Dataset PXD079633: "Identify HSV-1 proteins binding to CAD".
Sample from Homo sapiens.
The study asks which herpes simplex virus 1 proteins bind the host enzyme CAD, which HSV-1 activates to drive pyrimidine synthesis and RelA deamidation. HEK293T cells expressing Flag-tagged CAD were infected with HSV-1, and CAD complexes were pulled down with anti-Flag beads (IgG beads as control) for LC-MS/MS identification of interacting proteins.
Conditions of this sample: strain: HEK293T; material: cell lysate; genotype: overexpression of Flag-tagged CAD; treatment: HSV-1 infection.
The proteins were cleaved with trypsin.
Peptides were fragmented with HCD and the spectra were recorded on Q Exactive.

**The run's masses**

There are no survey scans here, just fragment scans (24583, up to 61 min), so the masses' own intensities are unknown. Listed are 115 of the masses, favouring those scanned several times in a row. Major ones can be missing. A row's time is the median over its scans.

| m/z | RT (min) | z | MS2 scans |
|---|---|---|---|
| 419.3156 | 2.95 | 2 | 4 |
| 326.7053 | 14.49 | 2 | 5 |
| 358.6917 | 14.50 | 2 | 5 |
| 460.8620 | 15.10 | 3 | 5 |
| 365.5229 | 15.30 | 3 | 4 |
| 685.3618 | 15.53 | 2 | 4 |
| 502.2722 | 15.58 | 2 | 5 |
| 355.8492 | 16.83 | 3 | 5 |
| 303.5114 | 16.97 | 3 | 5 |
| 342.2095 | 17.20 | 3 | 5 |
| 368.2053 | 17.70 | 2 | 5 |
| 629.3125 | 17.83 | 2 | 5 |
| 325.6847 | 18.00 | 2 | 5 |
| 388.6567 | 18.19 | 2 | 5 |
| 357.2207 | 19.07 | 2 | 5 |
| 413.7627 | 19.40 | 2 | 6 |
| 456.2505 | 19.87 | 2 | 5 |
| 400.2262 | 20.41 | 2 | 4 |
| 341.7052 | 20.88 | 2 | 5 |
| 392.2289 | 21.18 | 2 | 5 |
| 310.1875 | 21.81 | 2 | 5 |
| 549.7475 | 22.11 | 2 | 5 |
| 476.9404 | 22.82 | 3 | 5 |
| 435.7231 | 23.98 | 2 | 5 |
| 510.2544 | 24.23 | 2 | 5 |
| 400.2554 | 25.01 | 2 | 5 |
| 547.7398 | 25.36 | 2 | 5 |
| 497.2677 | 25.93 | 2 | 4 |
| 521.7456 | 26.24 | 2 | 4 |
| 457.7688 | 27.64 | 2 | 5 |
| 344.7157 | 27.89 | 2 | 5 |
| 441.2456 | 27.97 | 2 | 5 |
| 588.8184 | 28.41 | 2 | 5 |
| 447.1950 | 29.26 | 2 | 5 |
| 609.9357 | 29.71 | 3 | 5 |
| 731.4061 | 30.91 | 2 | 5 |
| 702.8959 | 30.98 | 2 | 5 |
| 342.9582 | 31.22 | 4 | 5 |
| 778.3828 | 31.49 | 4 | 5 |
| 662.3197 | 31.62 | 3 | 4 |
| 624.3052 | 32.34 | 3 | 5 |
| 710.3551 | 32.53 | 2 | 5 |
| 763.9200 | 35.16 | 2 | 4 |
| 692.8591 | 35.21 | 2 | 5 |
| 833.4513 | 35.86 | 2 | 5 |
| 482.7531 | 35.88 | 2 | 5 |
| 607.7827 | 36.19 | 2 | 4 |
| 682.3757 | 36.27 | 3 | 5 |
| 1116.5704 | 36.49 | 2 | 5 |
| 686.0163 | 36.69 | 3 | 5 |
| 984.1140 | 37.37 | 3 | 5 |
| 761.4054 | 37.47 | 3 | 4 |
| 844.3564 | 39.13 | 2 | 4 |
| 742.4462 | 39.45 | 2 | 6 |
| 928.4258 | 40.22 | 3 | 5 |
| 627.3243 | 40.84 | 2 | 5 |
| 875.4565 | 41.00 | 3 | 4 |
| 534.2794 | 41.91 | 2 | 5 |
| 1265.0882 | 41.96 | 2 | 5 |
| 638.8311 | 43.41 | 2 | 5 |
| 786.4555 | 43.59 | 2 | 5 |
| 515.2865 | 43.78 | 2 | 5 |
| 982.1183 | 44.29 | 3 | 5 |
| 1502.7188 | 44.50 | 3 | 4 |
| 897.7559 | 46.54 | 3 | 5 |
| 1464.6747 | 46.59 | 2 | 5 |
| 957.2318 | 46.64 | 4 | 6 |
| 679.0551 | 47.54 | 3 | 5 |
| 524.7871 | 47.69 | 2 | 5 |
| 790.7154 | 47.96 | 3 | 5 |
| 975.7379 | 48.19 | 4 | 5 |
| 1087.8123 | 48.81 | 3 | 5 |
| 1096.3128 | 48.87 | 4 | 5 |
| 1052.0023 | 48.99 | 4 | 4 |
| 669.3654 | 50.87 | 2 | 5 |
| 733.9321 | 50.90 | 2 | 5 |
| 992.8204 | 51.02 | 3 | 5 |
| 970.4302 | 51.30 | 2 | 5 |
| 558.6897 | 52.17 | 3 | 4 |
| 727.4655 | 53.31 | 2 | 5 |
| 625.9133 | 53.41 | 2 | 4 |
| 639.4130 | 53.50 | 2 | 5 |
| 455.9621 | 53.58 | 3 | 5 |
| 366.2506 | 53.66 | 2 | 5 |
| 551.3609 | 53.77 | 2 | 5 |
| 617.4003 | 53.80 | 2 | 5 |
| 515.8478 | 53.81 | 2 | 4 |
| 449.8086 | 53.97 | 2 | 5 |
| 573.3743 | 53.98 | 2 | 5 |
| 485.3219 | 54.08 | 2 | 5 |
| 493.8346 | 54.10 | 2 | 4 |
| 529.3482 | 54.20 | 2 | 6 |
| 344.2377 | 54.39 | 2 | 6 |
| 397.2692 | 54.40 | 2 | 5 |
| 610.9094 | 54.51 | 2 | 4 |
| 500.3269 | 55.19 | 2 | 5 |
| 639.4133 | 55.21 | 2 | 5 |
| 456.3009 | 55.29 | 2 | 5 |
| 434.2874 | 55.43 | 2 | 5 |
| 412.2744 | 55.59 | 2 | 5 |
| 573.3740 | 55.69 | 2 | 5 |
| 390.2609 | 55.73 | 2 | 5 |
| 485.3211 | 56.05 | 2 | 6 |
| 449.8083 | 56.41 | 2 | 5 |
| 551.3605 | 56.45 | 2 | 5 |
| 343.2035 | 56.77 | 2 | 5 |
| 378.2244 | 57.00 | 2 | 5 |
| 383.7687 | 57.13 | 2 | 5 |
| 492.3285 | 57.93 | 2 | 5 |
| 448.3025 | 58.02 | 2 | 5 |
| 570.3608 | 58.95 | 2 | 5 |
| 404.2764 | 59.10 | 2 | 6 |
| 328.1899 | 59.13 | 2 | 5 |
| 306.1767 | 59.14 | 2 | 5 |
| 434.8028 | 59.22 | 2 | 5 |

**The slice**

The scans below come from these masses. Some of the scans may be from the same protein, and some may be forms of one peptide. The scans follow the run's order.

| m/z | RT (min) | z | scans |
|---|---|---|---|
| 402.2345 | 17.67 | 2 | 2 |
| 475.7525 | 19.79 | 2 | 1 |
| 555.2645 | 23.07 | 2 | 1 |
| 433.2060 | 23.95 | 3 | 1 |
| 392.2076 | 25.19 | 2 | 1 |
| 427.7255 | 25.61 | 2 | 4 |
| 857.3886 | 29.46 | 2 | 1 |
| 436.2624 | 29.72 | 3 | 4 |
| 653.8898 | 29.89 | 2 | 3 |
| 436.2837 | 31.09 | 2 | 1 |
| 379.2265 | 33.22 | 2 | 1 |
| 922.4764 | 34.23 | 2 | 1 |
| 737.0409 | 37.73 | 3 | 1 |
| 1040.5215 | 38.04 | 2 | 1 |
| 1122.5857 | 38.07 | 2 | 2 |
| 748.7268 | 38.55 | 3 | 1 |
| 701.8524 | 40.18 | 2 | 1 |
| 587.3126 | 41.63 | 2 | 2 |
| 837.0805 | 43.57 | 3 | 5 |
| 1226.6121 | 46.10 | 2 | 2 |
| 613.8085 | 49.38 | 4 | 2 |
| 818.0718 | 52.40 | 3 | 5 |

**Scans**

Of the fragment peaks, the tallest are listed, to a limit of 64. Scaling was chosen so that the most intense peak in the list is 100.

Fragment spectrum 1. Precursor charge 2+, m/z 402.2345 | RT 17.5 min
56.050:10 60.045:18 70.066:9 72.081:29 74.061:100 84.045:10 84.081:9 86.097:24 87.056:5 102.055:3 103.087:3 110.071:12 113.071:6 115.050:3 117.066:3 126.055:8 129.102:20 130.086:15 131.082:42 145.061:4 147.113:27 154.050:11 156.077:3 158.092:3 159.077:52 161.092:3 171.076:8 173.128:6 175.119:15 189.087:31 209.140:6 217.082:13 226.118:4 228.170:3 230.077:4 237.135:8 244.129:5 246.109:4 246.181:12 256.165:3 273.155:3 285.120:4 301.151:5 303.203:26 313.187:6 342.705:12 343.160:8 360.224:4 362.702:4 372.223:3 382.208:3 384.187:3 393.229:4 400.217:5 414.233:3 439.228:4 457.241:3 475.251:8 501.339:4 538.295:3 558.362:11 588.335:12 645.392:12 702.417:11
Fragment ions: 74.061 [a1], 159.077 [b2], 131.082 [a2], 72.081 [immonium V], 147.113 [y1], 303.203 [y3], 129.102 [y1-18], 60.045 [immonium S], 130.086 [y1-17], 342.705 [y8-18^2], 246.181 [y2], 645.392 [y7], 558.362 [y6], 702.417 [y8], 84.081 [immonium K-17], 313.187 [int(GVVG)], 244.129 [int(SGV)], 301.151 [int(GSGV)], 501.339 [y5], 226.118 [int(SGV-18)], 246.109 [b3], 285.120 [b4-18], 393.229 [p-18^2], 145.061 [int(GS)], 117.066 [int(GS-28)], 228.170 [y2-18], 384.187 [b5-18], 256.165 [int(GVV)]
Best hit: TGSGVVGVK
Match probability: 99%
Protein: Multifunctional protein CAD (CAD, P27708)

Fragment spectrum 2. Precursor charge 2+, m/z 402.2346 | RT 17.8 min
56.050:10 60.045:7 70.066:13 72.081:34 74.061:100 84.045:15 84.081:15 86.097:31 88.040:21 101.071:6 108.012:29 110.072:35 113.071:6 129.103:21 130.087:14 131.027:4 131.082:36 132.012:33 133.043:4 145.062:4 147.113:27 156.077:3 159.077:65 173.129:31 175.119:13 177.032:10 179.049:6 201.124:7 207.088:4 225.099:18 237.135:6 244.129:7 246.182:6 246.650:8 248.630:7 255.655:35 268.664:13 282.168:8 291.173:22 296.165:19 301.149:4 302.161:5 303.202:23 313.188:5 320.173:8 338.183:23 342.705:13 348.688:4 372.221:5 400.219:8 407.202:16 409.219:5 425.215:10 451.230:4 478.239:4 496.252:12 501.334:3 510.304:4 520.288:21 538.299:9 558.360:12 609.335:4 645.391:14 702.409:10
The same precursor as scan 1 and at about the same time. Recurring here: that scan's b2, y1, y2, y3, y5, y6, y7 and y8.
Fragment ions: 74.061 [a1], 159.077 [b2], 131.082 [a2], 72.081 [immonium V], 147.113 [y1], 303.202 [y3], 129.103 [y1-18], 84.081 [immonium K-17], 645.391 [y7], 130.087 [y1-17], 342.705 [y8-18^2], 558.360 [y6], 702.409 [y8], 244.129 [int(SGV)], 60.045 [immonium S], 246.182 [y2], 313.188 [int(GVVG)], 301.149 [int(GSGV)], 501.334 [y5]
Best hit: TGSGVVGVK
Match probability: 99%
Protein: Multifunctional protein CAD (CAD, P27708)

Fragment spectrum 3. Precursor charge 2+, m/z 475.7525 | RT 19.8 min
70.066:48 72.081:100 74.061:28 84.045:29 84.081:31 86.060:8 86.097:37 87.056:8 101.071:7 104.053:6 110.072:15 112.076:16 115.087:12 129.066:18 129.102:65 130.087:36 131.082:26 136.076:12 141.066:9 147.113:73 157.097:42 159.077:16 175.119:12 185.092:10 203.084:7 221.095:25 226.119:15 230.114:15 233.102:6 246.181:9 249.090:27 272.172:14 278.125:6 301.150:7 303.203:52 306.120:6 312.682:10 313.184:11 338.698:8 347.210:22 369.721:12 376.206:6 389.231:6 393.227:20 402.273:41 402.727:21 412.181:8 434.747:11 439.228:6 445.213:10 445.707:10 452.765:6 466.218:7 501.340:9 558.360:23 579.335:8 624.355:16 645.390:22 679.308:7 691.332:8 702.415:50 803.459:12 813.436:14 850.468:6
Against scan 2, this peptide measures about 147.04 Da heavier. Shared peaks include scan 2's y1, y2, y3, y5, y6, y7 and y8.
Fragment ions: 72.081 [immonium V], 147.113 [y1], 129.102 [y1-18], 303.203 [y3], 702.415 [y8], 157.097 [int(GV)], 402.273 [y4], 130.087 [y1-17], 84.081 [immonium K-17], 74.061 [immonium T], 249.090 [b2], 131.082 [int(TG-28)], 221.095 [a2], 558.360 [y6], 645.390 [y7], 393.227 [y9-18^2], 159.077 [int(TG)], 803.459 [y9], 185.092 [b2-64], 141.066 [int(TG-18)], 501.340 [y5], 246.181 [y2], 301.150 [int(GSGV)], 104.053 [immonium M]
Best hit: M[Oxidation]TGSGVVGVK
Match probability: 99%
Protein: Multifunctional protein CAD (CAD, P27708)

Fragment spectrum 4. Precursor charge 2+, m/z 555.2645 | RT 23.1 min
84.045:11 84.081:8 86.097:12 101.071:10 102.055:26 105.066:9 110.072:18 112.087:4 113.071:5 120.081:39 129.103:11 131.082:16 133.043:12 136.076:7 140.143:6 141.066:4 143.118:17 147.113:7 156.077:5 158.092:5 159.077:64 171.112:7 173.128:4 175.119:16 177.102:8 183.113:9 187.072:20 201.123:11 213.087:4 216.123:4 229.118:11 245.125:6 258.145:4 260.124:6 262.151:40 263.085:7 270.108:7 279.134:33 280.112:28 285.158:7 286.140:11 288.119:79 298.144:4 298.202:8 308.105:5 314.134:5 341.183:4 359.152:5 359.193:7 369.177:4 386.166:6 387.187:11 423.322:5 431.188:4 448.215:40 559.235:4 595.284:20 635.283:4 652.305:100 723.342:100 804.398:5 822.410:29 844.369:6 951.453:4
Fragment ions: 723.342 [y7], 652.305 [y6], 288.119 [b3], 159.077 [b2], 448.215 [y4], 262.151 [y2], 120.081 [immonium F], 822.410 [y8], 102.055 [immonium E], 595.284 [y5], 187.072 [int(GE)], 143.118 [int(VA-28)], 175.119 [y1], 131.082 [a2], 201.123 [int(EV-28)], 286.140 [int(GEV)], 229.118 [int(EV)], 84.045 [immonium E-18], 387.187 [b4], 359.193 [a4], 171.112 [int(VA)], 270.108 [b3-18], 260.124 [a3], 245.125 [y2-17], 158.092 [y1-17], 804.398 [y8-18], 141.066 [b2-18], 431.188 [y4-17], 369.177 [b4-18], 635.283 [y6-17], 951.453 [y9], 298.144 [y5^2], 112.087 [immonium R-17]
Best hit: TGEVAGFGESR
Match probability: 99%
Protein: Multifunctional protein CAD (CAD, P27708)

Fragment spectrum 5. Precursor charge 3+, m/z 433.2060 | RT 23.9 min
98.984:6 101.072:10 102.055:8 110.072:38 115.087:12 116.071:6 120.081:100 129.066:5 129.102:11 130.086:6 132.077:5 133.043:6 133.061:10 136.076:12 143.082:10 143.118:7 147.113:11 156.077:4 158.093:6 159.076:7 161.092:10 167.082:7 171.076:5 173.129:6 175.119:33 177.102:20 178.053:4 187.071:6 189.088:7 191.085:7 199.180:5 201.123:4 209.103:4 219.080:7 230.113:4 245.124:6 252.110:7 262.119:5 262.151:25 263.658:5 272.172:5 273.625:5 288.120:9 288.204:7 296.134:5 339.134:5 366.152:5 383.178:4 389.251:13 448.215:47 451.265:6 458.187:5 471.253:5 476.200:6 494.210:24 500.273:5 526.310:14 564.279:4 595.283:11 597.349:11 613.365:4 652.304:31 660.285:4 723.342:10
Relative to scan 4, this peptide measures about 188.08 Da heavier. Recurring here: scan 4's y1, y2, y4, y5, y6 and y7. Shifted by that mass: scan 4's b3 to 476.200 (b5 here).
Fragment ions: 120.081 [immonium F], 448.215 [y4], 175.119 [y1], 652.304 [y6], 262.151 [y2], 595.283 [y5], 101.072 [int(AG-28)], 723.342 [y7], 161.092 [a2], 288.120 [int(TGE)], 102.055 [immonium E], 189.088 [b2], 159.076 [int(TG)], 187.071 [int(GE)], 476.200 [b5], 245.124 [y2-17], 158.093 [y1-17], 262.119 [int(GFG)], 458.187 [b5-18], 129.066 [int(AG)], 171.076 [b2-18]
Best hit: TSTGEVAGFGESR
Match probability: 99%
Protein: Multifunctional protein CAD (CAD, P27708)

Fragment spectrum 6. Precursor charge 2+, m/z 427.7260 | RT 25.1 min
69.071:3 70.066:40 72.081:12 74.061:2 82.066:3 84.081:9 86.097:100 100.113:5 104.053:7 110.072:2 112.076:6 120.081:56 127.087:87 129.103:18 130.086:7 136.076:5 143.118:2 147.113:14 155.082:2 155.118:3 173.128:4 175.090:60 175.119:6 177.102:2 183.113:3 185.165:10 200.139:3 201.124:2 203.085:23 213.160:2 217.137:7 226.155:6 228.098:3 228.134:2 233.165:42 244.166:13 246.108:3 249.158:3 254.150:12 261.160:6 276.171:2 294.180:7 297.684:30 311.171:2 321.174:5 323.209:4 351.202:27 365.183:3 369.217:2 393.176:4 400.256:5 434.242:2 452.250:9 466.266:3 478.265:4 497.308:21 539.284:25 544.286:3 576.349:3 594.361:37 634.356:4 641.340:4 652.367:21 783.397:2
Fragment ions: 86.097 [immonium L/I], 175.090 [a2], 120.081 [immonium F], 351.202 [y3], 539.284 [y5], 203.085 [b2], 652.367 [y6], 129.103 [y1-18], 147.113 [y1], 84.081 [immonium K-17], 452.250 [y4], 294.180 [y2], 104.053 [immonium M], 130.086 [y1-17], 634.356 [y6-18], 173.128 [int(LS-28)], 393.176 [int(STGF)], 228.098 [int(STG-18)], 183.113 [int(LS-18)], 246.108 [int(STG)], 74.061 [immonium T], 201.124 [int(LS)], 276.171 [y2-18], 434.242 [y4-18]
Best hit: AMLSTGFK
Match probability: 99%
Protein: Multifunctional protein CAD (CAD, P27708) (or a close relative)

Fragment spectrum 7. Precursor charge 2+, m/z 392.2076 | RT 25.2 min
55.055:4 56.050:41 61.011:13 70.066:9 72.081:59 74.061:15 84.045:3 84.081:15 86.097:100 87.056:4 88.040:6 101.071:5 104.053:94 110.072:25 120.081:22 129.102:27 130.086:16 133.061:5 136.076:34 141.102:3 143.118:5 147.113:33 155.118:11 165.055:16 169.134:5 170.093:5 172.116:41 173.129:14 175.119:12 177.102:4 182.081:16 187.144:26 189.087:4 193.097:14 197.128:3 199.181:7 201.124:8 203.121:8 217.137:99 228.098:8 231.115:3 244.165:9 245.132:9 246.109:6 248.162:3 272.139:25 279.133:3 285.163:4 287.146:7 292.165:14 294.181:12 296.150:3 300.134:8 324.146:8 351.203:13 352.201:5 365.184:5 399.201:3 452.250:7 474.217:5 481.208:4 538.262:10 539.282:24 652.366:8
Relative to scan 6, this peptide measures about 71.04 Da lighter. The peaks in common include that scan's y1, y2, y3, y4, y5 and y6.
Fragment ions: 86.097 [immonium L/I], 217.137 [a2], 104.053 [immonium M], 147.113 [y1], 129.102 [y1-18], 539.282 [y5], 120.081 [immonium F], 130.086 [y1-17], 84.081 [immonium K-17], 74.061 [immonium T], 173.129 [int(LS-28)], 351.203 [y3], 294.181 [y2], 245.132 [b2], 228.098 [int(STG-18)], 652.366 [y6], 201.124 [int(LS)], 452.250 [y4], 246.109 [int(STG)], 189.087 [int(ST)]
Best hit: MLSTGFK
Match probability: 95%
Protein: Multifunctional protein CAD (CAD, P27708) (or a close relative)

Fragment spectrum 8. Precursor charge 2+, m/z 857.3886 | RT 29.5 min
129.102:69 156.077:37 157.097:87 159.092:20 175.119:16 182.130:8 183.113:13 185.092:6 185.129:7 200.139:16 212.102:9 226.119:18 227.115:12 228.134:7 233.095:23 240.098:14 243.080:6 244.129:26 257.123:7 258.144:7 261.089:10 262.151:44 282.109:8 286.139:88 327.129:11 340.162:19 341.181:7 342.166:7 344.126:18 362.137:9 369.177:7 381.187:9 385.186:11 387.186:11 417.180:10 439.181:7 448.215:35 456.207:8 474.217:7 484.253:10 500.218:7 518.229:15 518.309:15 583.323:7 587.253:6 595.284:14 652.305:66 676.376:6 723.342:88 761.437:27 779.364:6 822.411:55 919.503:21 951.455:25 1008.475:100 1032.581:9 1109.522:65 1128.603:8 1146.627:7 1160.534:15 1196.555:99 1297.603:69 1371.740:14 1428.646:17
Against scan 5, this peptide measures about 416.17 Da heavier. Shared peaks include that scan's y1, y2, y4, y5, y6 and y7.
Fragment ions: 1008.475 [y10], 1196.555 [y12], 723.342 [y7], 286.139 [b3], 157.097 [b2], 129.102 [a2], 1297.603 [y13], 652.305 [y6], 1109.522 [y11], 822.411 [y8], 262.151 [y2], 448.215 [y4], 951.455 [y9], 233.095 [int(MT)], 344.126 [int(EMT-18)], 1428.646 [y14], 175.119 [y1], 518.229 [b5], 595.284 [y5], 387.186 [int(TGEV)], 417.180 [b4], 261.089 [int(EM)], 362.137 [int(EMT)], 228.134 [int(VAG)], 258.144 [a3], 500.218 [b5-18], 243.080 [int(EM-18)], 587.253 [b6-18]
Best hit: GVEMTSTGEVAGFGESR
Match probability: 99%
Protein: Multifunctional protein CAD (CAD, P27708)

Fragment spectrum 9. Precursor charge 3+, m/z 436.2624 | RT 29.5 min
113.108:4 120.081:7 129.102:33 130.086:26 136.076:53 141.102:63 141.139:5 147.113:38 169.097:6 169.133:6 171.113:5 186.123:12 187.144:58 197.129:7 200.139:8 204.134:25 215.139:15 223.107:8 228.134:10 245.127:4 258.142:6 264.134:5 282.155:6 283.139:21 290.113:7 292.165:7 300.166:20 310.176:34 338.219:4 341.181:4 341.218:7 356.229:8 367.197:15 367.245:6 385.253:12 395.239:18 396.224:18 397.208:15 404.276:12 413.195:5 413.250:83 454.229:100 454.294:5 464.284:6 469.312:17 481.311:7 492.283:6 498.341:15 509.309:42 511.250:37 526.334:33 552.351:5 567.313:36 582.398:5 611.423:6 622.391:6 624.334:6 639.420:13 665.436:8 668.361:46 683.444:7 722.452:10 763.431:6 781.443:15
Fragment ions: 454.229 [y4], 413.250 [b3], 187.144 [int(LT-28)], 136.076 [immonium Y], 668.361 [y6], 509.309 [b4-17], 147.113 [y1], 567.313 [y5], 310.176 [y2], 129.102 [y1-18], 526.334 [b4], 130.086 [y1-17], 283.139 [b2-17], 300.166 [b2], 395.239 [b3-18], 396.224 [b3-17], 215.139 [int(LT)], 781.443 [y7], 498.341 [a4], 397.208 [y3], 639.420 [b5], 186.123 [b1], 385.253 [a3], 228.134 [int(NI)], 722.452 [b6-18], 200.139 [int(NI-28)], 197.129 [int(LT-18)], 341.218 [int(NIL)], 292.165 [y2-18], 282.155 [b2-18], 622.391 [b5-17], 763.431 [y7-18], 258.142 [int(IGS)], 611.423 [a5], 171.113 [int(IG)]
Best hit: [Carbamidomethyl]-KNILLTIGSYK
Match probability: 85%
Not ruled out: K[Carbamidomethyl]NILLTIGSYK, 5%
Too few site-determining ions to place the modification firmly.
Protein: Multifunctional protein CAD (CAD, P27708)

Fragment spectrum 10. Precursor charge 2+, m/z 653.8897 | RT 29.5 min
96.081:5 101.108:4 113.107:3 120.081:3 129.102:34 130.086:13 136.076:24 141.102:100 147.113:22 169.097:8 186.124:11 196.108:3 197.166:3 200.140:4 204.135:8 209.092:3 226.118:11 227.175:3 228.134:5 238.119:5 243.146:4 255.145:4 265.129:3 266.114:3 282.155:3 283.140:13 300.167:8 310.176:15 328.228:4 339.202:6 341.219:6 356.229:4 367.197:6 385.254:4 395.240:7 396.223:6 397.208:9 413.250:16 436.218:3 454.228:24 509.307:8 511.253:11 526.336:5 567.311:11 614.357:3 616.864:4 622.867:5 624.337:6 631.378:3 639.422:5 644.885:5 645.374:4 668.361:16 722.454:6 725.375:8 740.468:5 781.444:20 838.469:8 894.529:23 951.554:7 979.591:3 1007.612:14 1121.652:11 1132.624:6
The same neutral mass as scan 9, at another charge and at about the same time. Shared peaks include scan 9's b5, y1, y2, y3, y4, y5, y6 and y7.
Fragment ions: 129.102 [y1-18], 454.228 [y4], 136.076 [immonium Y], 894.529 [y8], 147.113 [y1], 781.444 [y7], 668.361 [y6], 413.250 [b3], 310.176 [y2], 1007.612 [y9], 283.140 [b2-17], 130.086 [y1-17], 1121.652 [y10], 567.311 [y5], 186.124 [b1], 397.208 [y3], 509.307 [b4-17], 300.167 [b2], 395.240 [b3-18], 341.219 [int(NIL)], 722.454 [b6-18], 396.223 [b3-17], 740.468 [b6], 228.134 [int(NI)], 526.336 [b4], 644.885 [p-18^2], 639.422 [b5], 645.374 [p-17^2], 385.254 [a3], 101.108 [immonium K], 200.140 [int(NI-28)], 436.218 [y4-18], 979.591 [b9-18], 227.175 [int(IL)], 282.155 [b2-18]
Best hit: [Carbamidomethyl]-KNILLTIGSYK
Match probability: 85%
Not ruled out: K[Carbamidomethyl]NILLTIGSYK, 5%
Too few site-determining ions to place the modification firmly.
Protein: Multifunctional protein CAD (CAD, P27708)

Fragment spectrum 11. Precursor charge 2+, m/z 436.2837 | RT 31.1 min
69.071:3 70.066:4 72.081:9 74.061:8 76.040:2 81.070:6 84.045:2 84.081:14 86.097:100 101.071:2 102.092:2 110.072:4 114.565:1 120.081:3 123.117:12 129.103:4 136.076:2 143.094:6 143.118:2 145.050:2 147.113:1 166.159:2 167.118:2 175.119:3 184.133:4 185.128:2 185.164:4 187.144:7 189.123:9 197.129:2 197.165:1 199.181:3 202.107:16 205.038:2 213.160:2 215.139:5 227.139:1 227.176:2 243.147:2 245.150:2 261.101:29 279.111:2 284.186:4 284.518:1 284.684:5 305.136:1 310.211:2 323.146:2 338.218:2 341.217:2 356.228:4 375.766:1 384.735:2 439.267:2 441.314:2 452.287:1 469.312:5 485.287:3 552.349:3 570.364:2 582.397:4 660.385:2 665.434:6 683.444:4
Fragment ions: 86.097 [immonium L/I], 84.081 [immonium K-17], 189.123 [y2], 74.061 [immonium T], 665.434 [b6-18], 469.312 [b4], 356.228 [b3], 582.397 [b5], 683.444 [b6], 243.147 [b2], 341.217 [int(NIL)], 76.040 [y1], 338.218 [b3-18], 452.287 [b4-17]
Best hit: KNILLTIG
Match probability: 85%
Protein: Multifunctional protein CAD (CAD, P27708)

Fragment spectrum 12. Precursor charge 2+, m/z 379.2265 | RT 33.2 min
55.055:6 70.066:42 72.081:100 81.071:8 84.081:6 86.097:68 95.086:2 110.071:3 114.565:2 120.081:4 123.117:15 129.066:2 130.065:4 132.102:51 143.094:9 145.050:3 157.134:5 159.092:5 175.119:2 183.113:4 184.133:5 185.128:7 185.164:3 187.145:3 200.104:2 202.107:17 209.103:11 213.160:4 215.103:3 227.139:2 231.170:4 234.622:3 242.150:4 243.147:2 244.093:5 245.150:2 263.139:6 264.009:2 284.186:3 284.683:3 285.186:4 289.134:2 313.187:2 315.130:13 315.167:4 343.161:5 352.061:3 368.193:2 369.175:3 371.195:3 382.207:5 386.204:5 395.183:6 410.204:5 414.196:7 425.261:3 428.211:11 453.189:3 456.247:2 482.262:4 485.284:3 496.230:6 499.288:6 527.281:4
Fragment ions: 72.081 [immonium V], 86.097 [immonium L/I], 132.102 [y1], 315.130 [int(AGAD)], 428.211 [b5], 185.128 [b2], 499.288 [a6], 244.093 [int(GAD)], 343.161 [int(GADV)], 157.134 [a2], 410.204 [b5-18], 242.150 [b3], 231.170 [y2], 527.281 [b6], 213.160 [y2-18], 215.103 [int(DV)], 313.187 [b4], 129.066 [int(AG)], 200.104 [int(AGA)]
Best hit: LAGADVVL
Match probability: 98%
Protein: Multifunctional protein CAD (CAD, P27708)

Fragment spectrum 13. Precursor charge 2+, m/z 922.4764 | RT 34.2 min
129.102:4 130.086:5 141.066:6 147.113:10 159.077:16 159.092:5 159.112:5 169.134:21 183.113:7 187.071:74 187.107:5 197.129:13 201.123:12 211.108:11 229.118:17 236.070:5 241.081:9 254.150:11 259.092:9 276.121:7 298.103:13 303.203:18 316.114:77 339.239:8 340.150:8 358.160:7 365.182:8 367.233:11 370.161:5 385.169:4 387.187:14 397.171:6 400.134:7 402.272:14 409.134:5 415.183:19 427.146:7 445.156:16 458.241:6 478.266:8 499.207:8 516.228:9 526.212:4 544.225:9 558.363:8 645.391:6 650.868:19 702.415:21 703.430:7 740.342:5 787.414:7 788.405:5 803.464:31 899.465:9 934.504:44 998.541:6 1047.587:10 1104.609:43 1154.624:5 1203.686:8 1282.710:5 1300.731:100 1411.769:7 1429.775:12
Compared with scan 2, this peptide measures about 1040.48 Da heavier. The peaks in common include scan 2's y1, y3, y6, y7 and y8.
Fragment ions: 1300.731 [y14], 316.114 [b3], 187.071 [b2], 934.504 [y10], 1104.609 [y12], 803.464 [y9], 702.415 [y8], 169.134 [int(PV-28)], 415.183 [b4], 650.868 [y14^2], 303.203 [y3], 229.118 [int(EV)], 159.077 [a2], 387.187 [a4], 402.272 [y4], 197.129 [int(PV)], 298.103 [b3-18], 1429.775 [y15], 201.123 [int(EV-28)], 254.150 [int(PVG)], 211.108 [int(EV-18)], 367.233 [int(PVGL)], 1047.587 [y11], 147.113 [y1], 544.225 [b5], 516.228 [a5], 241.081 [int(EE-18)], 259.092 [int(EE)], 558.363 [y6], 1203.686 [y13], 340.150 [int(EEV-18)], 1411.769 [y15-18], 358.160 [int(EEV)], 645.391 [y7], 397.171 [b4-18], 740.342 [b7], 130.086 [y1-17], 1282.710 [y14-18], 129.102 [y1-18], 526.212 [b5-18]
Best hit: GEEVEPVGLMTGSGVVGVK
Match probability: 99%
Protein: Multifunctional protein CAD (CAD, P27708)

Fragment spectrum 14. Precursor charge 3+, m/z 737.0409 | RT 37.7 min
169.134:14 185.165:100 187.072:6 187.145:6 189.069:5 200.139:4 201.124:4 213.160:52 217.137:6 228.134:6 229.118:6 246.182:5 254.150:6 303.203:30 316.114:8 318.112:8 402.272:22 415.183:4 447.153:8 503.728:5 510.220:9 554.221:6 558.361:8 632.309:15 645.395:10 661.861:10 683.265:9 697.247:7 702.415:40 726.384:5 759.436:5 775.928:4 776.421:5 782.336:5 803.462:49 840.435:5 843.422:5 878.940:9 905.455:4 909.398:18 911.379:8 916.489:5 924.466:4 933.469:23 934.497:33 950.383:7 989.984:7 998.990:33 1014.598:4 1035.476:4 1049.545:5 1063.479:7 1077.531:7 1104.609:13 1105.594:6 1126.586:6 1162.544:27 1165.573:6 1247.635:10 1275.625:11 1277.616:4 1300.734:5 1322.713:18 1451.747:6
Against scan 13, this peptide measures about 365.16 Da heavier. The peaks in common include scan 13's y4, y6, y7, y8, y9, y10, y12 and y14. Moved by the same mass: that scan's b5 to 909.398 (b8 here).
Fragment ions: 185.165 [a2], 213.160 [b2], 803.462 [y9], 702.415 [y8], 998.990 [y20^2], 934.497 [y10], 303.203 [y3], 1162.544 [b11], 933.469 [y19^2], 402.272 [y4], 909.398 [b8], 1104.609 [y12], 1275.625 [b12], 1247.635 [a12], 645.395 [y7], 558.361 [y6], 318.112 [int(MGE)], 447.153 [int(MGEE)], 316.114 [int(GEE)], 989.984 [y20-18^2], 229.118 [int(EV)], 254.150 [int(PVG)], 187.072 [int(GE)], 1451.747 [y15], 840.435 [y17^2], 189.069 [int(MG)], 246.182 [y2], 726.384 [y15^2], 1300.734 [y14], 916.489 [y10-18], 201.124 [int(EV-28)], 415.183 [int(GEEV)], 924.466 [y19-18^2]
Best hit: VIMGEEVEPVGLMTGSGVVGVK with a sodium ion in place of a proton (+21.982 Da) (unlocalised)
Match probability: 90%
Protein: Multifunctional protein CAD (CAD, P27708)

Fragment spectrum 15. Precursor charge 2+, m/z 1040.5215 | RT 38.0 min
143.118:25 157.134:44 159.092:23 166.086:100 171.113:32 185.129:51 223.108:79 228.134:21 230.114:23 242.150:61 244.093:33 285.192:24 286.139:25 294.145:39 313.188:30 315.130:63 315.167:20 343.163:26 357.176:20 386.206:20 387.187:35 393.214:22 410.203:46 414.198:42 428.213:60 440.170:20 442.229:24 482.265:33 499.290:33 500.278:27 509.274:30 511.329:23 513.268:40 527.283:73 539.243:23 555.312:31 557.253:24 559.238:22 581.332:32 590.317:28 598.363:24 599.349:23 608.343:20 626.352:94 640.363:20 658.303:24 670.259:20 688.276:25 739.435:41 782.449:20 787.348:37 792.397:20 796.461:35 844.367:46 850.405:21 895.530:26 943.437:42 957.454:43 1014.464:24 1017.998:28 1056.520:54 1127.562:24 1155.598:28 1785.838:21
Against scan 12, this peptide measures about 1322.59 Da heavier. Recurring here: scan 12's b2, b3, b4, b5 and b6.
Fragment ions: 626.352 [b7], 223.108 [y2], 527.283 [b6], 315.130 [int(AGAD)], 242.150 [b3], 428.213 [b5], 185.129 [b2], 410.203 [b5-18], 157.134 [a2], 739.435 [b8], 387.187 [int(TGEV)], 796.461 [b9], 499.290 [a6], 244.093 [int(GAD)], 313.188 [b4], 509.274 [b6-18], 343.163 [int(GADV)], 895.530 [b10], 286.139 [int(ADV)], 285.192 [a4], 228.134 [int(VAG)], 608.343 [b7-18], 357.176 [int(GEVA)]
Best hit: LAGADVVLGVEMTSTGEVAGFG
Match probability: 98%
Protein: Multifunctional protein CAD (CAD, P27708)

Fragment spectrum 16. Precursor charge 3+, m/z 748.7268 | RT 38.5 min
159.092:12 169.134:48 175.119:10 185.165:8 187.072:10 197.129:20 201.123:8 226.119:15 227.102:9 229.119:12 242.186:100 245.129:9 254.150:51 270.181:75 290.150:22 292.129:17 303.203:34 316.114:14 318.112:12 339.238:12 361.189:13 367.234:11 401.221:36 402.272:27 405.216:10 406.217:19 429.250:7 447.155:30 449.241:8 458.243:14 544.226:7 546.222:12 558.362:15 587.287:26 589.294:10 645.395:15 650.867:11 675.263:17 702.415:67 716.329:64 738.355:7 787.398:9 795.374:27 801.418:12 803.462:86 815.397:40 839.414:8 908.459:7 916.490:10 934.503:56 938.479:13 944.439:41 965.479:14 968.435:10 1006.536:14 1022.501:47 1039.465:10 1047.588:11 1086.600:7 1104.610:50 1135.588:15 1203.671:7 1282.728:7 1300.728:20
Compared with scan 14, the neutral mass is about 35.06 Da heavier. The peaks in common include scan 14's y4, y6, y7, y8, y9, y10, y12 and y14. Moved by the same mass: scan 14's b8 to 944.439.
Fragment ions: 242.186 [a2], 803.462 [y9], 270.181 [b2], 702.415 [y8], 716.329 [b6], 934.503 [y10], 254.150 [int(PVG)], 1104.610 [y12], 169.134 [int(PV-28)], 944.439 [b8], 815.397 [b7], 401.221 [b3], 303.203 [y3], 447.155 [int(MGEE)], 402.272 [y4], 587.287 [b5], 197.129 [int(PV)], 1300.728 [y14], 558.362 [y6], 645.395 [y7], 316.114 [int(GEE)], 458.243 [b4], 318.112 [int(MGE)], 229.119 [int(EV)], 367.234 [int(PVGL)], 1047.588 [y11], 650.867 [y14^2], 916.490 [y10-18], 187.072 [int(GE)], 787.398 [a7], 245.129 [int(IM)], 227.102 [int(EP)], 201.123 [int(EV-28)], 1086.600 [y12-18], 1282.728 [y14-18], 1203.671 [y13]
Best hit: [Carbamidomethyl]-VIMGEEVEPVGLMTGSGVVGVK
Match probability: 75%
Protein: Multifunctional protein CAD (CAD, P27708), if the peptide is right

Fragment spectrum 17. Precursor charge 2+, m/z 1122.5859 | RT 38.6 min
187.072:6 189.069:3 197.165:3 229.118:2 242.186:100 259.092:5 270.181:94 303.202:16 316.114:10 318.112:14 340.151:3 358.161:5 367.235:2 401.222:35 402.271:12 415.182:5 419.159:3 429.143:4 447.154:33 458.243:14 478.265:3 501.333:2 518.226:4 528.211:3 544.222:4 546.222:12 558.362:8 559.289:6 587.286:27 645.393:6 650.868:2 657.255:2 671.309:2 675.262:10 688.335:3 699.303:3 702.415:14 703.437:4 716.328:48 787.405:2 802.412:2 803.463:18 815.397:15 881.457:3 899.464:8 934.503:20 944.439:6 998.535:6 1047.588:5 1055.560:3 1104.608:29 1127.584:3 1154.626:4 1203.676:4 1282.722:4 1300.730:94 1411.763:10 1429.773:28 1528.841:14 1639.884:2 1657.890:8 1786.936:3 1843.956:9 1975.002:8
Relative to scan 14, the neutral mass is about 35.06 Da heavier. Shared peaks include that scan's y4, y6, y7, y8, y9, y10, y12 and y14. Shifted by that mass: scan 14's b8 to 944.439.
Fragment ions: 242.186 [a2], 1300.730 [y14], 270.181 [b2], 716.328 [b6], 401.222 [b3], 447.154 [int(MGEE)], 1104.608 [y12], 1429.773 [y15], 587.286 [b5], 934.503 [y10], 803.463 [y9], 303.202 [y3], 815.397 [b7], 1528.841 [y16], 702.415 [y8], 318.112 [int(MGE)], 458.243 [b4], 402.271 [y4], 1411.763 [y15-18], 316.114 [int(GEE)], 1843.956 [y19], 558.362 [y6], 1975.002 [y20], 1657.890 [y17], 944.439 [b8], 187.072 [int(GE)], 645.393 [y7], 559.289 [a5], 415.182 [int(GEEV)], 1047.588 [y11], 259.092 [int(EE)], 358.161 [int(EEV)], 1282.722 [y14-18], 1203.676 [y13], 688.335 [a6], 340.151 [int(EEV-18)], 1786.936 [y18], 189.069 [int(MG)], 229.118 [int(EV)], 367.235 [int(PVGL)], 787.405 [a7], 650.868 [y14^2], 1639.884 [y17-18]
Best hit: [Carbamidomethyl]-VIMGEEVEPVGLMTGSGVVGVK
Match probability: 75%
Protein: Multifunctional protein CAD (CAD, P27708), if the peptide is right

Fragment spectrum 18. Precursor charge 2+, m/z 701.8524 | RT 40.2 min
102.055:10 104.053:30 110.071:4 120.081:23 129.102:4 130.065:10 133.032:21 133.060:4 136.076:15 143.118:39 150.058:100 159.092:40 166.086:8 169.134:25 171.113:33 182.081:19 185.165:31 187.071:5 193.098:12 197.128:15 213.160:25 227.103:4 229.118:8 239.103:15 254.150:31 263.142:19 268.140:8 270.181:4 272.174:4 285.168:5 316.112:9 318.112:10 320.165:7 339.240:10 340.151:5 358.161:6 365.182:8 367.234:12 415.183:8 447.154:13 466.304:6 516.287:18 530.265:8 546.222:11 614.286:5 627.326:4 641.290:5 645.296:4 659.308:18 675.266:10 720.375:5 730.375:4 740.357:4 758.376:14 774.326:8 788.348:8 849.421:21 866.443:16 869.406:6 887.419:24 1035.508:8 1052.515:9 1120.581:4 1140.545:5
Fragment ions: 150.058 [y1], 254.150 [int(PVG)], 185.165 [a2], 104.053 [immonium M], 213.160 [b2], 887.419 [b8], 263.142 [y2], 659.308 [b6], 516.287 [y5], 758.376 [b7], 447.154 [int(MGEE)], 367.234 [int(PVGL)], 102.055 [immonium E], 318.112 [int(MGE)], 316.112 [int(GEE)], 415.183 [int(GEEV)], 530.265 [b5], 320.165 [y3], 869.406 [b8-18], 358.161 [int(EEV)], 340.151 [int(EEV-18)], 270.181 [int(VGL)]
Best hit: VIMGEEVEPVGLM
Match probability: 99%
Protein: Multifunctional protein CAD (CAD, P27708)

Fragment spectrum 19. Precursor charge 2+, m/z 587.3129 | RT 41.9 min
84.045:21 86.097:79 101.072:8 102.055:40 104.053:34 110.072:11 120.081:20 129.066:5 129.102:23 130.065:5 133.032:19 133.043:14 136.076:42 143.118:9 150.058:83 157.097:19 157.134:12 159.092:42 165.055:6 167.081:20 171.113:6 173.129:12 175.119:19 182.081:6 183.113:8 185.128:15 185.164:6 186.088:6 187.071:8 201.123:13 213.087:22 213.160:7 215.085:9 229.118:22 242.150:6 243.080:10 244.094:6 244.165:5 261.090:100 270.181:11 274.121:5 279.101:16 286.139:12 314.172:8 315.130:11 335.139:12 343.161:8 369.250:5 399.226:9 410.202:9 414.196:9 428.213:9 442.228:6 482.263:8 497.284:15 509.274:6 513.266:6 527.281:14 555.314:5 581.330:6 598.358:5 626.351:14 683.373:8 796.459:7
Relative to scan 12, the neutral mass is about 416.17 Da heavier. Shared peaks include scan 12's b2, b3, b5 and b6.
Fragment ions: 261.090 [y2-18], 150.058 [y1], 86.097 [immonium L/I], 102.055 [immonium E], 104.053 [immonium M], 84.045 [immonium E-18], 279.101 [y2], 185.128 [b2], 626.351 [b7], 527.281 [b6], 157.134 [a2], 286.139 [int(ADV)], 315.130 [int(AGAD)], 270.181 [int(VLG)], 399.226 [int(LGVE)], 410.202 [b5-18], 428.213 [b5], 314.172 [int(DVV)], 343.161 [int(GADV)], 796.459 [b9], 242.150 [b3], 509.274 [b6-18], 244.094 [int(GAD)], 369.250 [int(VVLG)], 598.358 [a7]
Best hit: LAGADVVLGVEM
Match probability: 99%
Protein: Multifunctional protein CAD (CAD, P27708)

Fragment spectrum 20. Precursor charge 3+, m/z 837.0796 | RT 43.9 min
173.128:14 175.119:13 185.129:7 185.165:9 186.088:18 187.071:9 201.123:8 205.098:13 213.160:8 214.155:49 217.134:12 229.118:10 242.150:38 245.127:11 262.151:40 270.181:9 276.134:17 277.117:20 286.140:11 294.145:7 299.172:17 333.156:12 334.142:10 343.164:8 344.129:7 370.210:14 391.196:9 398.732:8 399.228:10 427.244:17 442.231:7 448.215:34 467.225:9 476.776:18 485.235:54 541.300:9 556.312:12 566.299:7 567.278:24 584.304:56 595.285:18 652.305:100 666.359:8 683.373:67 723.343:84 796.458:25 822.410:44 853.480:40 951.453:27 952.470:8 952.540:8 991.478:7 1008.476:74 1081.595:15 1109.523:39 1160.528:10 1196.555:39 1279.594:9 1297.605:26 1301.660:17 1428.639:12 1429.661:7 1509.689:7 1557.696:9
Against scan 8, the neutral mass is about 795.45 Da heavier. Shared peaks include that scan's y7, y8, y9, y10, y11, y12, y13 and y14. Shifted by that mass: scan 8's b2 to 952.540 (b10 here), b3 to 1081.595 (b11 here).
Fragment ions: 652.305 [y6], 723.343 [y7], 1008.476 [y10], 683.373 [b7], 584.304 [b6], 485.235 [b5], 214.155 [a2], 822.410 [y8], 262.151 [y2], 853.480 [b9], 1109.523 [y11], 1196.555 [y12], 242.150 [b2], 448.215 [y4], 951.453 [y9], 1297.605 [y13], 796.458 [b8], 595.285 [y5], 276.134 [int(AGF)], 299.172 [b3], 1081.595 [b11], 370.210 [b4], 205.098 [int(GF)], 175.119 [y1], 1428.639 [y14], 556.312 [a6], 333.156 [int(AGFG)], 286.140 [int(ADV)], 245.127 [y2-17], 229.118 [int(VE)], 334.142 [int(FGE)], 467.225 [b5-18], 1279.594 [y13-18], 391.196 [y3], 1557.696 [y15], 185.165 [int(VL-28)], 270.181 [int(VLG)], 187.071 [int(AD)], 201.123 [int(VE-28)], 213.160 [int(VL)], 343.164 [int(GADV)], 952.540 [b10], 566.299 [b6-18]
Best hit: [Carbamidomethyl]-LAGADVVLGVEMTSTGEVAGFGESR
Match probability: 60%
Protein: Multifunctional protein CAD (CAD, P27708), if the peptide is right

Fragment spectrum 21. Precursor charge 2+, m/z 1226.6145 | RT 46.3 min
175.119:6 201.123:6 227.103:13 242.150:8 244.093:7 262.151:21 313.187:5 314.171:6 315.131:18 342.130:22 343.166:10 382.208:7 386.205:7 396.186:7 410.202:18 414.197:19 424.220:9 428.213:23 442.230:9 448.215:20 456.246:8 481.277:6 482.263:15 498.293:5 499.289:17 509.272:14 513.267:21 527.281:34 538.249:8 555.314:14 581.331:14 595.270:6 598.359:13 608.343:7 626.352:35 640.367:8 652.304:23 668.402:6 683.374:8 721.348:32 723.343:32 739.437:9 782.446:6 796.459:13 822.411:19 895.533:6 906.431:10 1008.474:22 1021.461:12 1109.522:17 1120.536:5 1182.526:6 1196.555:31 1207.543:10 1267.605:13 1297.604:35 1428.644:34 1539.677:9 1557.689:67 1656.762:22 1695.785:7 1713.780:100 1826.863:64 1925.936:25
Against scan 15, the neutral mass is about 372.19 Da heavier. Recurring here: scan 15's b3, b4, b5, b6, b7, b8, b9 and b10.
Fragment ions: 1713.780 [y17], 1557.689 [y15], 1826.863 [y18], 626.352 [b7], 1297.604 [y13], 527.281 [b6], 1428.644 [y14], 723.343 [y7], 1196.555 [y12], 1925.936 [y19], 652.304 [y6], 428.213 [b5], 1656.762 [y16], 1008.474 [y10], 262.151 [y2], 448.215 [y4], 822.411 [y8], 410.202 [b5-18], 315.131 [int(AGAD)], 1109.522 [y11], 499.289 [a6], 509.272 [b6-18], 598.359 [a7], 796.459 [b9], 739.437 [b8], 1539.677 [y15-18], 242.150 [b3], 244.093 [int(GAD)], 608.343 [b7-18], 895.533 [b10], 175.119 [y1], 314.171 [int(DVV)], 313.187 [b4]
Best hit: LAGADVVLGVEMTSTGEVAGFGESR
Match probability: 90%
Protein: Multifunctional protein CAD (CAD, P27708)

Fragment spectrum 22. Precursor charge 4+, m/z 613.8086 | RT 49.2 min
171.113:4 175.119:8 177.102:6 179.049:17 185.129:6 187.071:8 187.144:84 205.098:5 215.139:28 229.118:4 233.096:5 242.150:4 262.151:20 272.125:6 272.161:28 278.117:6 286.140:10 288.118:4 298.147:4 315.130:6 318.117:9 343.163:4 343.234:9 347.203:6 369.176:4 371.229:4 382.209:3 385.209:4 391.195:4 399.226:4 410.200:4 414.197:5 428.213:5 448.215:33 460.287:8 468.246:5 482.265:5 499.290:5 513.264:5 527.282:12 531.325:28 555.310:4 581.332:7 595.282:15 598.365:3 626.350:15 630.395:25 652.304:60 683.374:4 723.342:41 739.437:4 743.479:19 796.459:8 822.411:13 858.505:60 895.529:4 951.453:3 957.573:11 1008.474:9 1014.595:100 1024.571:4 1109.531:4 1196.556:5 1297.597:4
The same neutral mass as scan 21, in a different charge state, but 3 min later. The peaks in common include that scan's y4, y6, y7, y8, y10, y11, y12 and y13.
Fragment ions: 652.304 [y6], 723.342 [y7], 448.215 [y4], 262.151 [y2], 595.282 [y5], 626.350 [b7], 822.411 [y8], 527.282 [b6], 286.140 [int(ADV)], 1008.474 [y10], 796.459 [b9], 175.119 [y1], 185.129 [b2], 315.130 [int(AGAD)], 428.213 [b5], 1196.556 [y12], 499.290 [a6], 1024.571 [b11], 1109.531 [y11], 895.529 [b10], 739.437 [b8], 399.226 [int(LGVE)], 410.200 [b5-18], 242.150 [b3], 288.118 [int(TGE)], 385.209 [int(ADVV)], 343.163 [int(GADV)], 1297.597 [y13], 391.195 [y3], 298.147 [y5^2], 951.453 [y9]
Best hit: LAGADVVLGVEMTSTGEVAGFGESR
Match probability: 99%
Protein: Multifunctional protein CAD (CAD, P27708)

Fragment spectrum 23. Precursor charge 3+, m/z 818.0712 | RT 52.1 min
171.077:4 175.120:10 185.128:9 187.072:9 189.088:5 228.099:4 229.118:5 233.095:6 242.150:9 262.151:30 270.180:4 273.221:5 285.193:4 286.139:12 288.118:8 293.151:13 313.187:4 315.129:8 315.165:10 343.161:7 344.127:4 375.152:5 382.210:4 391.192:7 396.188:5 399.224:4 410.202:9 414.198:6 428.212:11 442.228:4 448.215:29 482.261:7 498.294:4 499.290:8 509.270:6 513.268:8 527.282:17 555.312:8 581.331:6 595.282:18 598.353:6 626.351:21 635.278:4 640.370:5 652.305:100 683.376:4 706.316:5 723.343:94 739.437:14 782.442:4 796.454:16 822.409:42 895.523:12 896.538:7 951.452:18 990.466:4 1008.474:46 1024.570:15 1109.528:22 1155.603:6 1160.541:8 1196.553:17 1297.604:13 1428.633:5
The same neutral mass as scan 22, at another charge, but 3 min later. Recurring here: that scan's y6, y7, y8, y9, y10, y11, y12 and y13.
Fragment ions: 652.305 [y6], 723.343 [y7], 1008.474 [y10], 822.409 [y8], 262.151 [y2], 448.215 [y4], 1109.528 [y11], 626.351 [b7], 951.452 [y9], 595.282 [y5], 1196.553 [y12], 527.282 [b6], 796.454 [b9], 1024.570 [b11], 739.437 [b8], 1297.604 [y13], 286.139 [int(ADV)], 895.523 [b10], 428.212 [b5], 175.120 [y1], 185.128 [b2], 187.072 [int(AD)], 242.150 [b3], 410.202 [b5-18], 288.118 [int(TGE)], 315.129 [int(AGAD)], 499.290 [a6], 391.192 [y3], 343.161 [int(GADV)], 598.353 [a7], 233.095 [int(MT)], 1155.603 [b12], 509.270 [b6-18], 229.118 [int(VE)], 375.152 [int(STGE)], 706.316 [y7-17], 189.088 [int(TS)], 1428.633 [y14], 990.466 [y10-18], 399.224 [int(LGVE)], 285.193 [a4], 270.180 [int(VLG)], 313.187 [b4], 635.278 [y6-17], 171.077 [int(TS-18)]
Best hit: LAGADVVLGVEMTSTGEVAGFGESR
Match probability: 99%
Protein: Multifunctional protein CAD (CAD, P27708)

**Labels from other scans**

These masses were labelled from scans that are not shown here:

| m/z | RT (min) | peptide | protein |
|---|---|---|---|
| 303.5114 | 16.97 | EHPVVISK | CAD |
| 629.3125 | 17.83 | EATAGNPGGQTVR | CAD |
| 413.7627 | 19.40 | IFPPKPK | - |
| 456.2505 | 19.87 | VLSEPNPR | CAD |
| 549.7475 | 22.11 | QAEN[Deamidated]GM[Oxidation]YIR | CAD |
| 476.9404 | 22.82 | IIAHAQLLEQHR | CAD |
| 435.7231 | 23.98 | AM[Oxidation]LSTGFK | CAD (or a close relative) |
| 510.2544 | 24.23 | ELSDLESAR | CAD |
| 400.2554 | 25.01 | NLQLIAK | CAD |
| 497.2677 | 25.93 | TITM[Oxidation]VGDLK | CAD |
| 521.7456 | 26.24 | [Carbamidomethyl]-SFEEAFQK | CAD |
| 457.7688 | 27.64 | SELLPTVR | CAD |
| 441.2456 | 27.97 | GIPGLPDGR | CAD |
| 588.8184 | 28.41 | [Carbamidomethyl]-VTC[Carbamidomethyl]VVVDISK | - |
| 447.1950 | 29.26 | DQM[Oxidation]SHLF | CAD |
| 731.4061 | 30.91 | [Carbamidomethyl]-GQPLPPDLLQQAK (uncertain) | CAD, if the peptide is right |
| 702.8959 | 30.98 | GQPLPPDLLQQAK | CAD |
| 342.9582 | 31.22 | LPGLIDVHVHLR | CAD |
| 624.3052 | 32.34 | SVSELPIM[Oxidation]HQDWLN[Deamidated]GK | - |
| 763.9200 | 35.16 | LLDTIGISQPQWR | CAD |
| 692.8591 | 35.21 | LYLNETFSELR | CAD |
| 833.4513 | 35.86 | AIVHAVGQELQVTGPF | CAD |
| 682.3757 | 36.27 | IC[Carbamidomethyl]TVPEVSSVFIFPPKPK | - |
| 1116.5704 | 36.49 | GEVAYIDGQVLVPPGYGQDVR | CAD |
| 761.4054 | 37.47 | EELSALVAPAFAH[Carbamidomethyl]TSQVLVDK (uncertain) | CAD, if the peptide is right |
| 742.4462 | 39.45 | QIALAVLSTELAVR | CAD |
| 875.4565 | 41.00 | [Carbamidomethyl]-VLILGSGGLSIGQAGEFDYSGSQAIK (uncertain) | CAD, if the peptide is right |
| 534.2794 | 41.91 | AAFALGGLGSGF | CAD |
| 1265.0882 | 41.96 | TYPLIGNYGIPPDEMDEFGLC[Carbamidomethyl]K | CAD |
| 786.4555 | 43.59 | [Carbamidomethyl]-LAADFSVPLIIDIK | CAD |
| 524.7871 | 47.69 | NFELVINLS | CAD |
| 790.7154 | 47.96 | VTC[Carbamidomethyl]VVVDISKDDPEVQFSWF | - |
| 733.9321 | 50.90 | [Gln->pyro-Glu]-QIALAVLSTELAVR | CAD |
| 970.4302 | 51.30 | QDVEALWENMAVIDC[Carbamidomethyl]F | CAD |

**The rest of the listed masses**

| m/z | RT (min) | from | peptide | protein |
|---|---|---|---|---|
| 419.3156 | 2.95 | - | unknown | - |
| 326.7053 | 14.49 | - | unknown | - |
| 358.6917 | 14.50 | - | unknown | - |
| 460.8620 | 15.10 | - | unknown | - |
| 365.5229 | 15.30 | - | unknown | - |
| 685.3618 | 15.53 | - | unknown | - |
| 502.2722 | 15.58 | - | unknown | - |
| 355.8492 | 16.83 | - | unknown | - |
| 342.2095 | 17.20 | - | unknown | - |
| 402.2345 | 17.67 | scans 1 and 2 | TGSGVVGVK | CAD |
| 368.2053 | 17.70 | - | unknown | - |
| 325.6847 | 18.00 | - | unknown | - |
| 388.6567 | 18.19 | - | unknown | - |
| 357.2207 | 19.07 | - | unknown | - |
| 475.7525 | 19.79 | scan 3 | M[Oxidation]TGSGVVGVK | CAD |
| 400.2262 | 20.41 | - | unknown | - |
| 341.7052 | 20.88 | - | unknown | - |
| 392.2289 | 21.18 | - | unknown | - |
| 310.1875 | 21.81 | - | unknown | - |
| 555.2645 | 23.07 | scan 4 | TGEVAGFGESR | CAD |
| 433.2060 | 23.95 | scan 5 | TSTGEVAGFGESR | CAD |
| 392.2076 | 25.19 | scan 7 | MLSTGFK | CAD (or a close relative) |
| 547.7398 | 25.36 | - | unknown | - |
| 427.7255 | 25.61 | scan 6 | AMLSTGFK | CAD (or a close relative) |
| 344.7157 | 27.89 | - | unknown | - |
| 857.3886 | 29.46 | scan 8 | GVEMTSTGEVAGFGESR | CAD |
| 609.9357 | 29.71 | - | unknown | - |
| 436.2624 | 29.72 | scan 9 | [Carbamidomethyl]-KNILLTIGSYK (site uncertain) | CAD |
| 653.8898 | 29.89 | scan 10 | [Carbamidomethyl]-KNILLTIGSYK (site uncertain) | CAD |
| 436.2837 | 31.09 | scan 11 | KNILLTIG | CAD |
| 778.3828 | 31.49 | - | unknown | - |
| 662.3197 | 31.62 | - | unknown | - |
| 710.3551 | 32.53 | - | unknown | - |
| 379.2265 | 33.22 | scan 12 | LAGADVVL | CAD |
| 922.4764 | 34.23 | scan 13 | GEEVEPVGLMTGSGVVGVK | CAD |
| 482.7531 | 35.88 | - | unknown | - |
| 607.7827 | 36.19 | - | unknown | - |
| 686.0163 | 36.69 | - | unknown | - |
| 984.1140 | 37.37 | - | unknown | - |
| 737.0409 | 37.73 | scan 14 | VIMGEEVEPVGLMTGSGVVGVK plus a sodium ion in place of a proton (+21.982 Da), site not determined | CAD |
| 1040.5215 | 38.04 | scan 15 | LAGADVVLGVEMTSTGEVAGFG | CAD |
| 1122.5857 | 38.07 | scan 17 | [Carbamidomethyl]-VIMGEEVEPVGLMTGSGVVGVK (uncertain) | CAD, if the peptide is right |
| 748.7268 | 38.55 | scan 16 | [Carbamidomethyl]-VIMGEEVEPVGLMTGSGVVGVK (uncertain) | CAD, if the peptide is right |
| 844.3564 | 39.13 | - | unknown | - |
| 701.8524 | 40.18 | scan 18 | VIMGEEVEPVGLM | CAD |
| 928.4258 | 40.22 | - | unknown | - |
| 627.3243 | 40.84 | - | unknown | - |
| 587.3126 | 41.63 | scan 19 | LAGADVVLGVEM | CAD |
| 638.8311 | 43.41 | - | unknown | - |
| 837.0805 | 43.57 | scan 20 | [Carbamidomethyl]-LAGADVVLGVEMTSTGEVAGFGESR (uncertain) | CAD, if the peptide is right |
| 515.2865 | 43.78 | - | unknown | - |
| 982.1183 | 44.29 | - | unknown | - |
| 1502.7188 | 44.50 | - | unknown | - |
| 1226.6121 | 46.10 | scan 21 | LAGADVVLGVEMTSTGEVAGFGESR | CAD |
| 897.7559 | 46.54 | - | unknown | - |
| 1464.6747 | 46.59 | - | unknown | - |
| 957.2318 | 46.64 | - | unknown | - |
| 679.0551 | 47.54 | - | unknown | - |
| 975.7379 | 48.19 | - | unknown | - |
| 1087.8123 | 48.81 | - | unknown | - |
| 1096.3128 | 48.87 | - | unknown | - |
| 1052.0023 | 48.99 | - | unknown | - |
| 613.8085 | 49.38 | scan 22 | LAGADVVLGVEMTSTGEVAGFGESR | CAD |
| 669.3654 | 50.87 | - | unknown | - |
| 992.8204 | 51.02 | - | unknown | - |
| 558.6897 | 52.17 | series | likely a PEG-type polymer or detergent, in a series 44.026 Da apart in neutral mass | - |
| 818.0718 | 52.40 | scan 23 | LAGADVVLGVEMTSTGEVAGFGESR | CAD |
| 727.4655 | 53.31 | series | likely a PEG-type polymer or detergent, in a series 44.026 Da apart in neutral mass | - |
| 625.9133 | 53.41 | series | likely a PEG-type polymer or detergent, in a series 44.026 Da apart in neutral mass | - |
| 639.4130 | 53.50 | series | likely a PEG-type polymer or detergent, in a series 44.026 Da apart in neutral mass | - |
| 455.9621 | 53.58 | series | likely a PEG-type polymer or detergent, in a series 44.026 Da apart in neutral mass | - |
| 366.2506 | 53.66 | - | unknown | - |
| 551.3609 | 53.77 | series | likely a PEG-type polymer or detergent, in a series 44.026 Da apart in neutral mass | - |
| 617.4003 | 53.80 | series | likely a PEG-type polymer or detergent, in a series 44.026 Da apart in neutral mass | - |
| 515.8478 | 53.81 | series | likely a PEG-type polymer or detergent, in a series 44.026 Da apart in neutral mass | - |
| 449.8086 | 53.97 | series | likely a PEG-type polymer or detergent, in a series 44.026 Da apart in neutral mass | - |
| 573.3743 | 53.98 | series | likely a PEG-type polymer or detergent, in a series 44.026 Da apart in neutral mass | - |
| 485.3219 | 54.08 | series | likely a PEG-type polymer or detergent, in a series 44.026 Da apart in neutral mass | - |
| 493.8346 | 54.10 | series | likely a PEG-type polymer or detergent, in a series 44.026 Da apart in neutral mass | - |
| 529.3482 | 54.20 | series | likely a PEG-type polymer or detergent, in a series 44.026 Da apart in neutral mass | - |
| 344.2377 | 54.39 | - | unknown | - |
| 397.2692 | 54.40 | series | likely a PEG-type polymer or detergent, in a series 44.026 Da apart in neutral mass | - |
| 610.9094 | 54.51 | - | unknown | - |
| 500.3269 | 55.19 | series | likely a PEG-type polymer or detergent, in a series 44.026 Da apart in neutral mass | - |
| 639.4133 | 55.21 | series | likely a PEG-type polymer or detergent, in a series 44.026 Da apart in neutral mass | - |
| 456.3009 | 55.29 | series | likely a PEG-type polymer or detergent, in a series 44.026 Da apart in neutral mass | - |
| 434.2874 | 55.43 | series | likely a PEG-type polymer or detergent, in a series 44.026 Da apart in neutral mass | - |
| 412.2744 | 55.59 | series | likely a PEG-type polymer or detergent, in a series 44.026 Da apart in neutral mass | - |
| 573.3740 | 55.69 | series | likely a PEG-type polymer or detergent, in a series 44.026 Da apart in neutral mass | - |
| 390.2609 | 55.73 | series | likely a PEG-type polymer or detergent, in a series 44.026 Da apart in neutral mass | - |
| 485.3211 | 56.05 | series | likely a PEG-type polymer or detergent, in a series 44.026 Da apart in neutral mass | - |
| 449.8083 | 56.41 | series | likely a PEG-type polymer or detergent, in a series 44.026 Da apart in neutral mass | - |
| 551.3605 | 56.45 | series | likely a PEG-type polymer or detergent, in a series 44.026 Da apart in neutral mass | - |
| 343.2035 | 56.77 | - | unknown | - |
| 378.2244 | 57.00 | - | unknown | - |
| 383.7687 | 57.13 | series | likely a PEG-type polymer or detergent, in a series 44.026 Da apart in neutral mass | - |
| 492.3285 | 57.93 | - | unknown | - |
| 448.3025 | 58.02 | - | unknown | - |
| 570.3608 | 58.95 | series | likely a PEG-type polymer or detergent, in a series 44.026 Da apart in neutral mass | - |
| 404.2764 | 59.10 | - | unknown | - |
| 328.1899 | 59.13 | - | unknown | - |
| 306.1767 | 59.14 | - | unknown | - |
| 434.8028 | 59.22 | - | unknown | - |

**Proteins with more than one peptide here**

- Scans 1, 2, 3, 4, 5, 6, 7, 8, 9, 10, 11, 12, 13, 14, 15, 18, 19, 21, 22 and 23: 16 peptides of Multifunctional protein CAD (CAD, P27708). These scans cover residues 1241-1262, 1271-1295, 1302-1309 and 1313-1323 of its 2225 residues. 2 of the peptides could also come from a close relative. Scans 16, 17 and 20 may belong here too.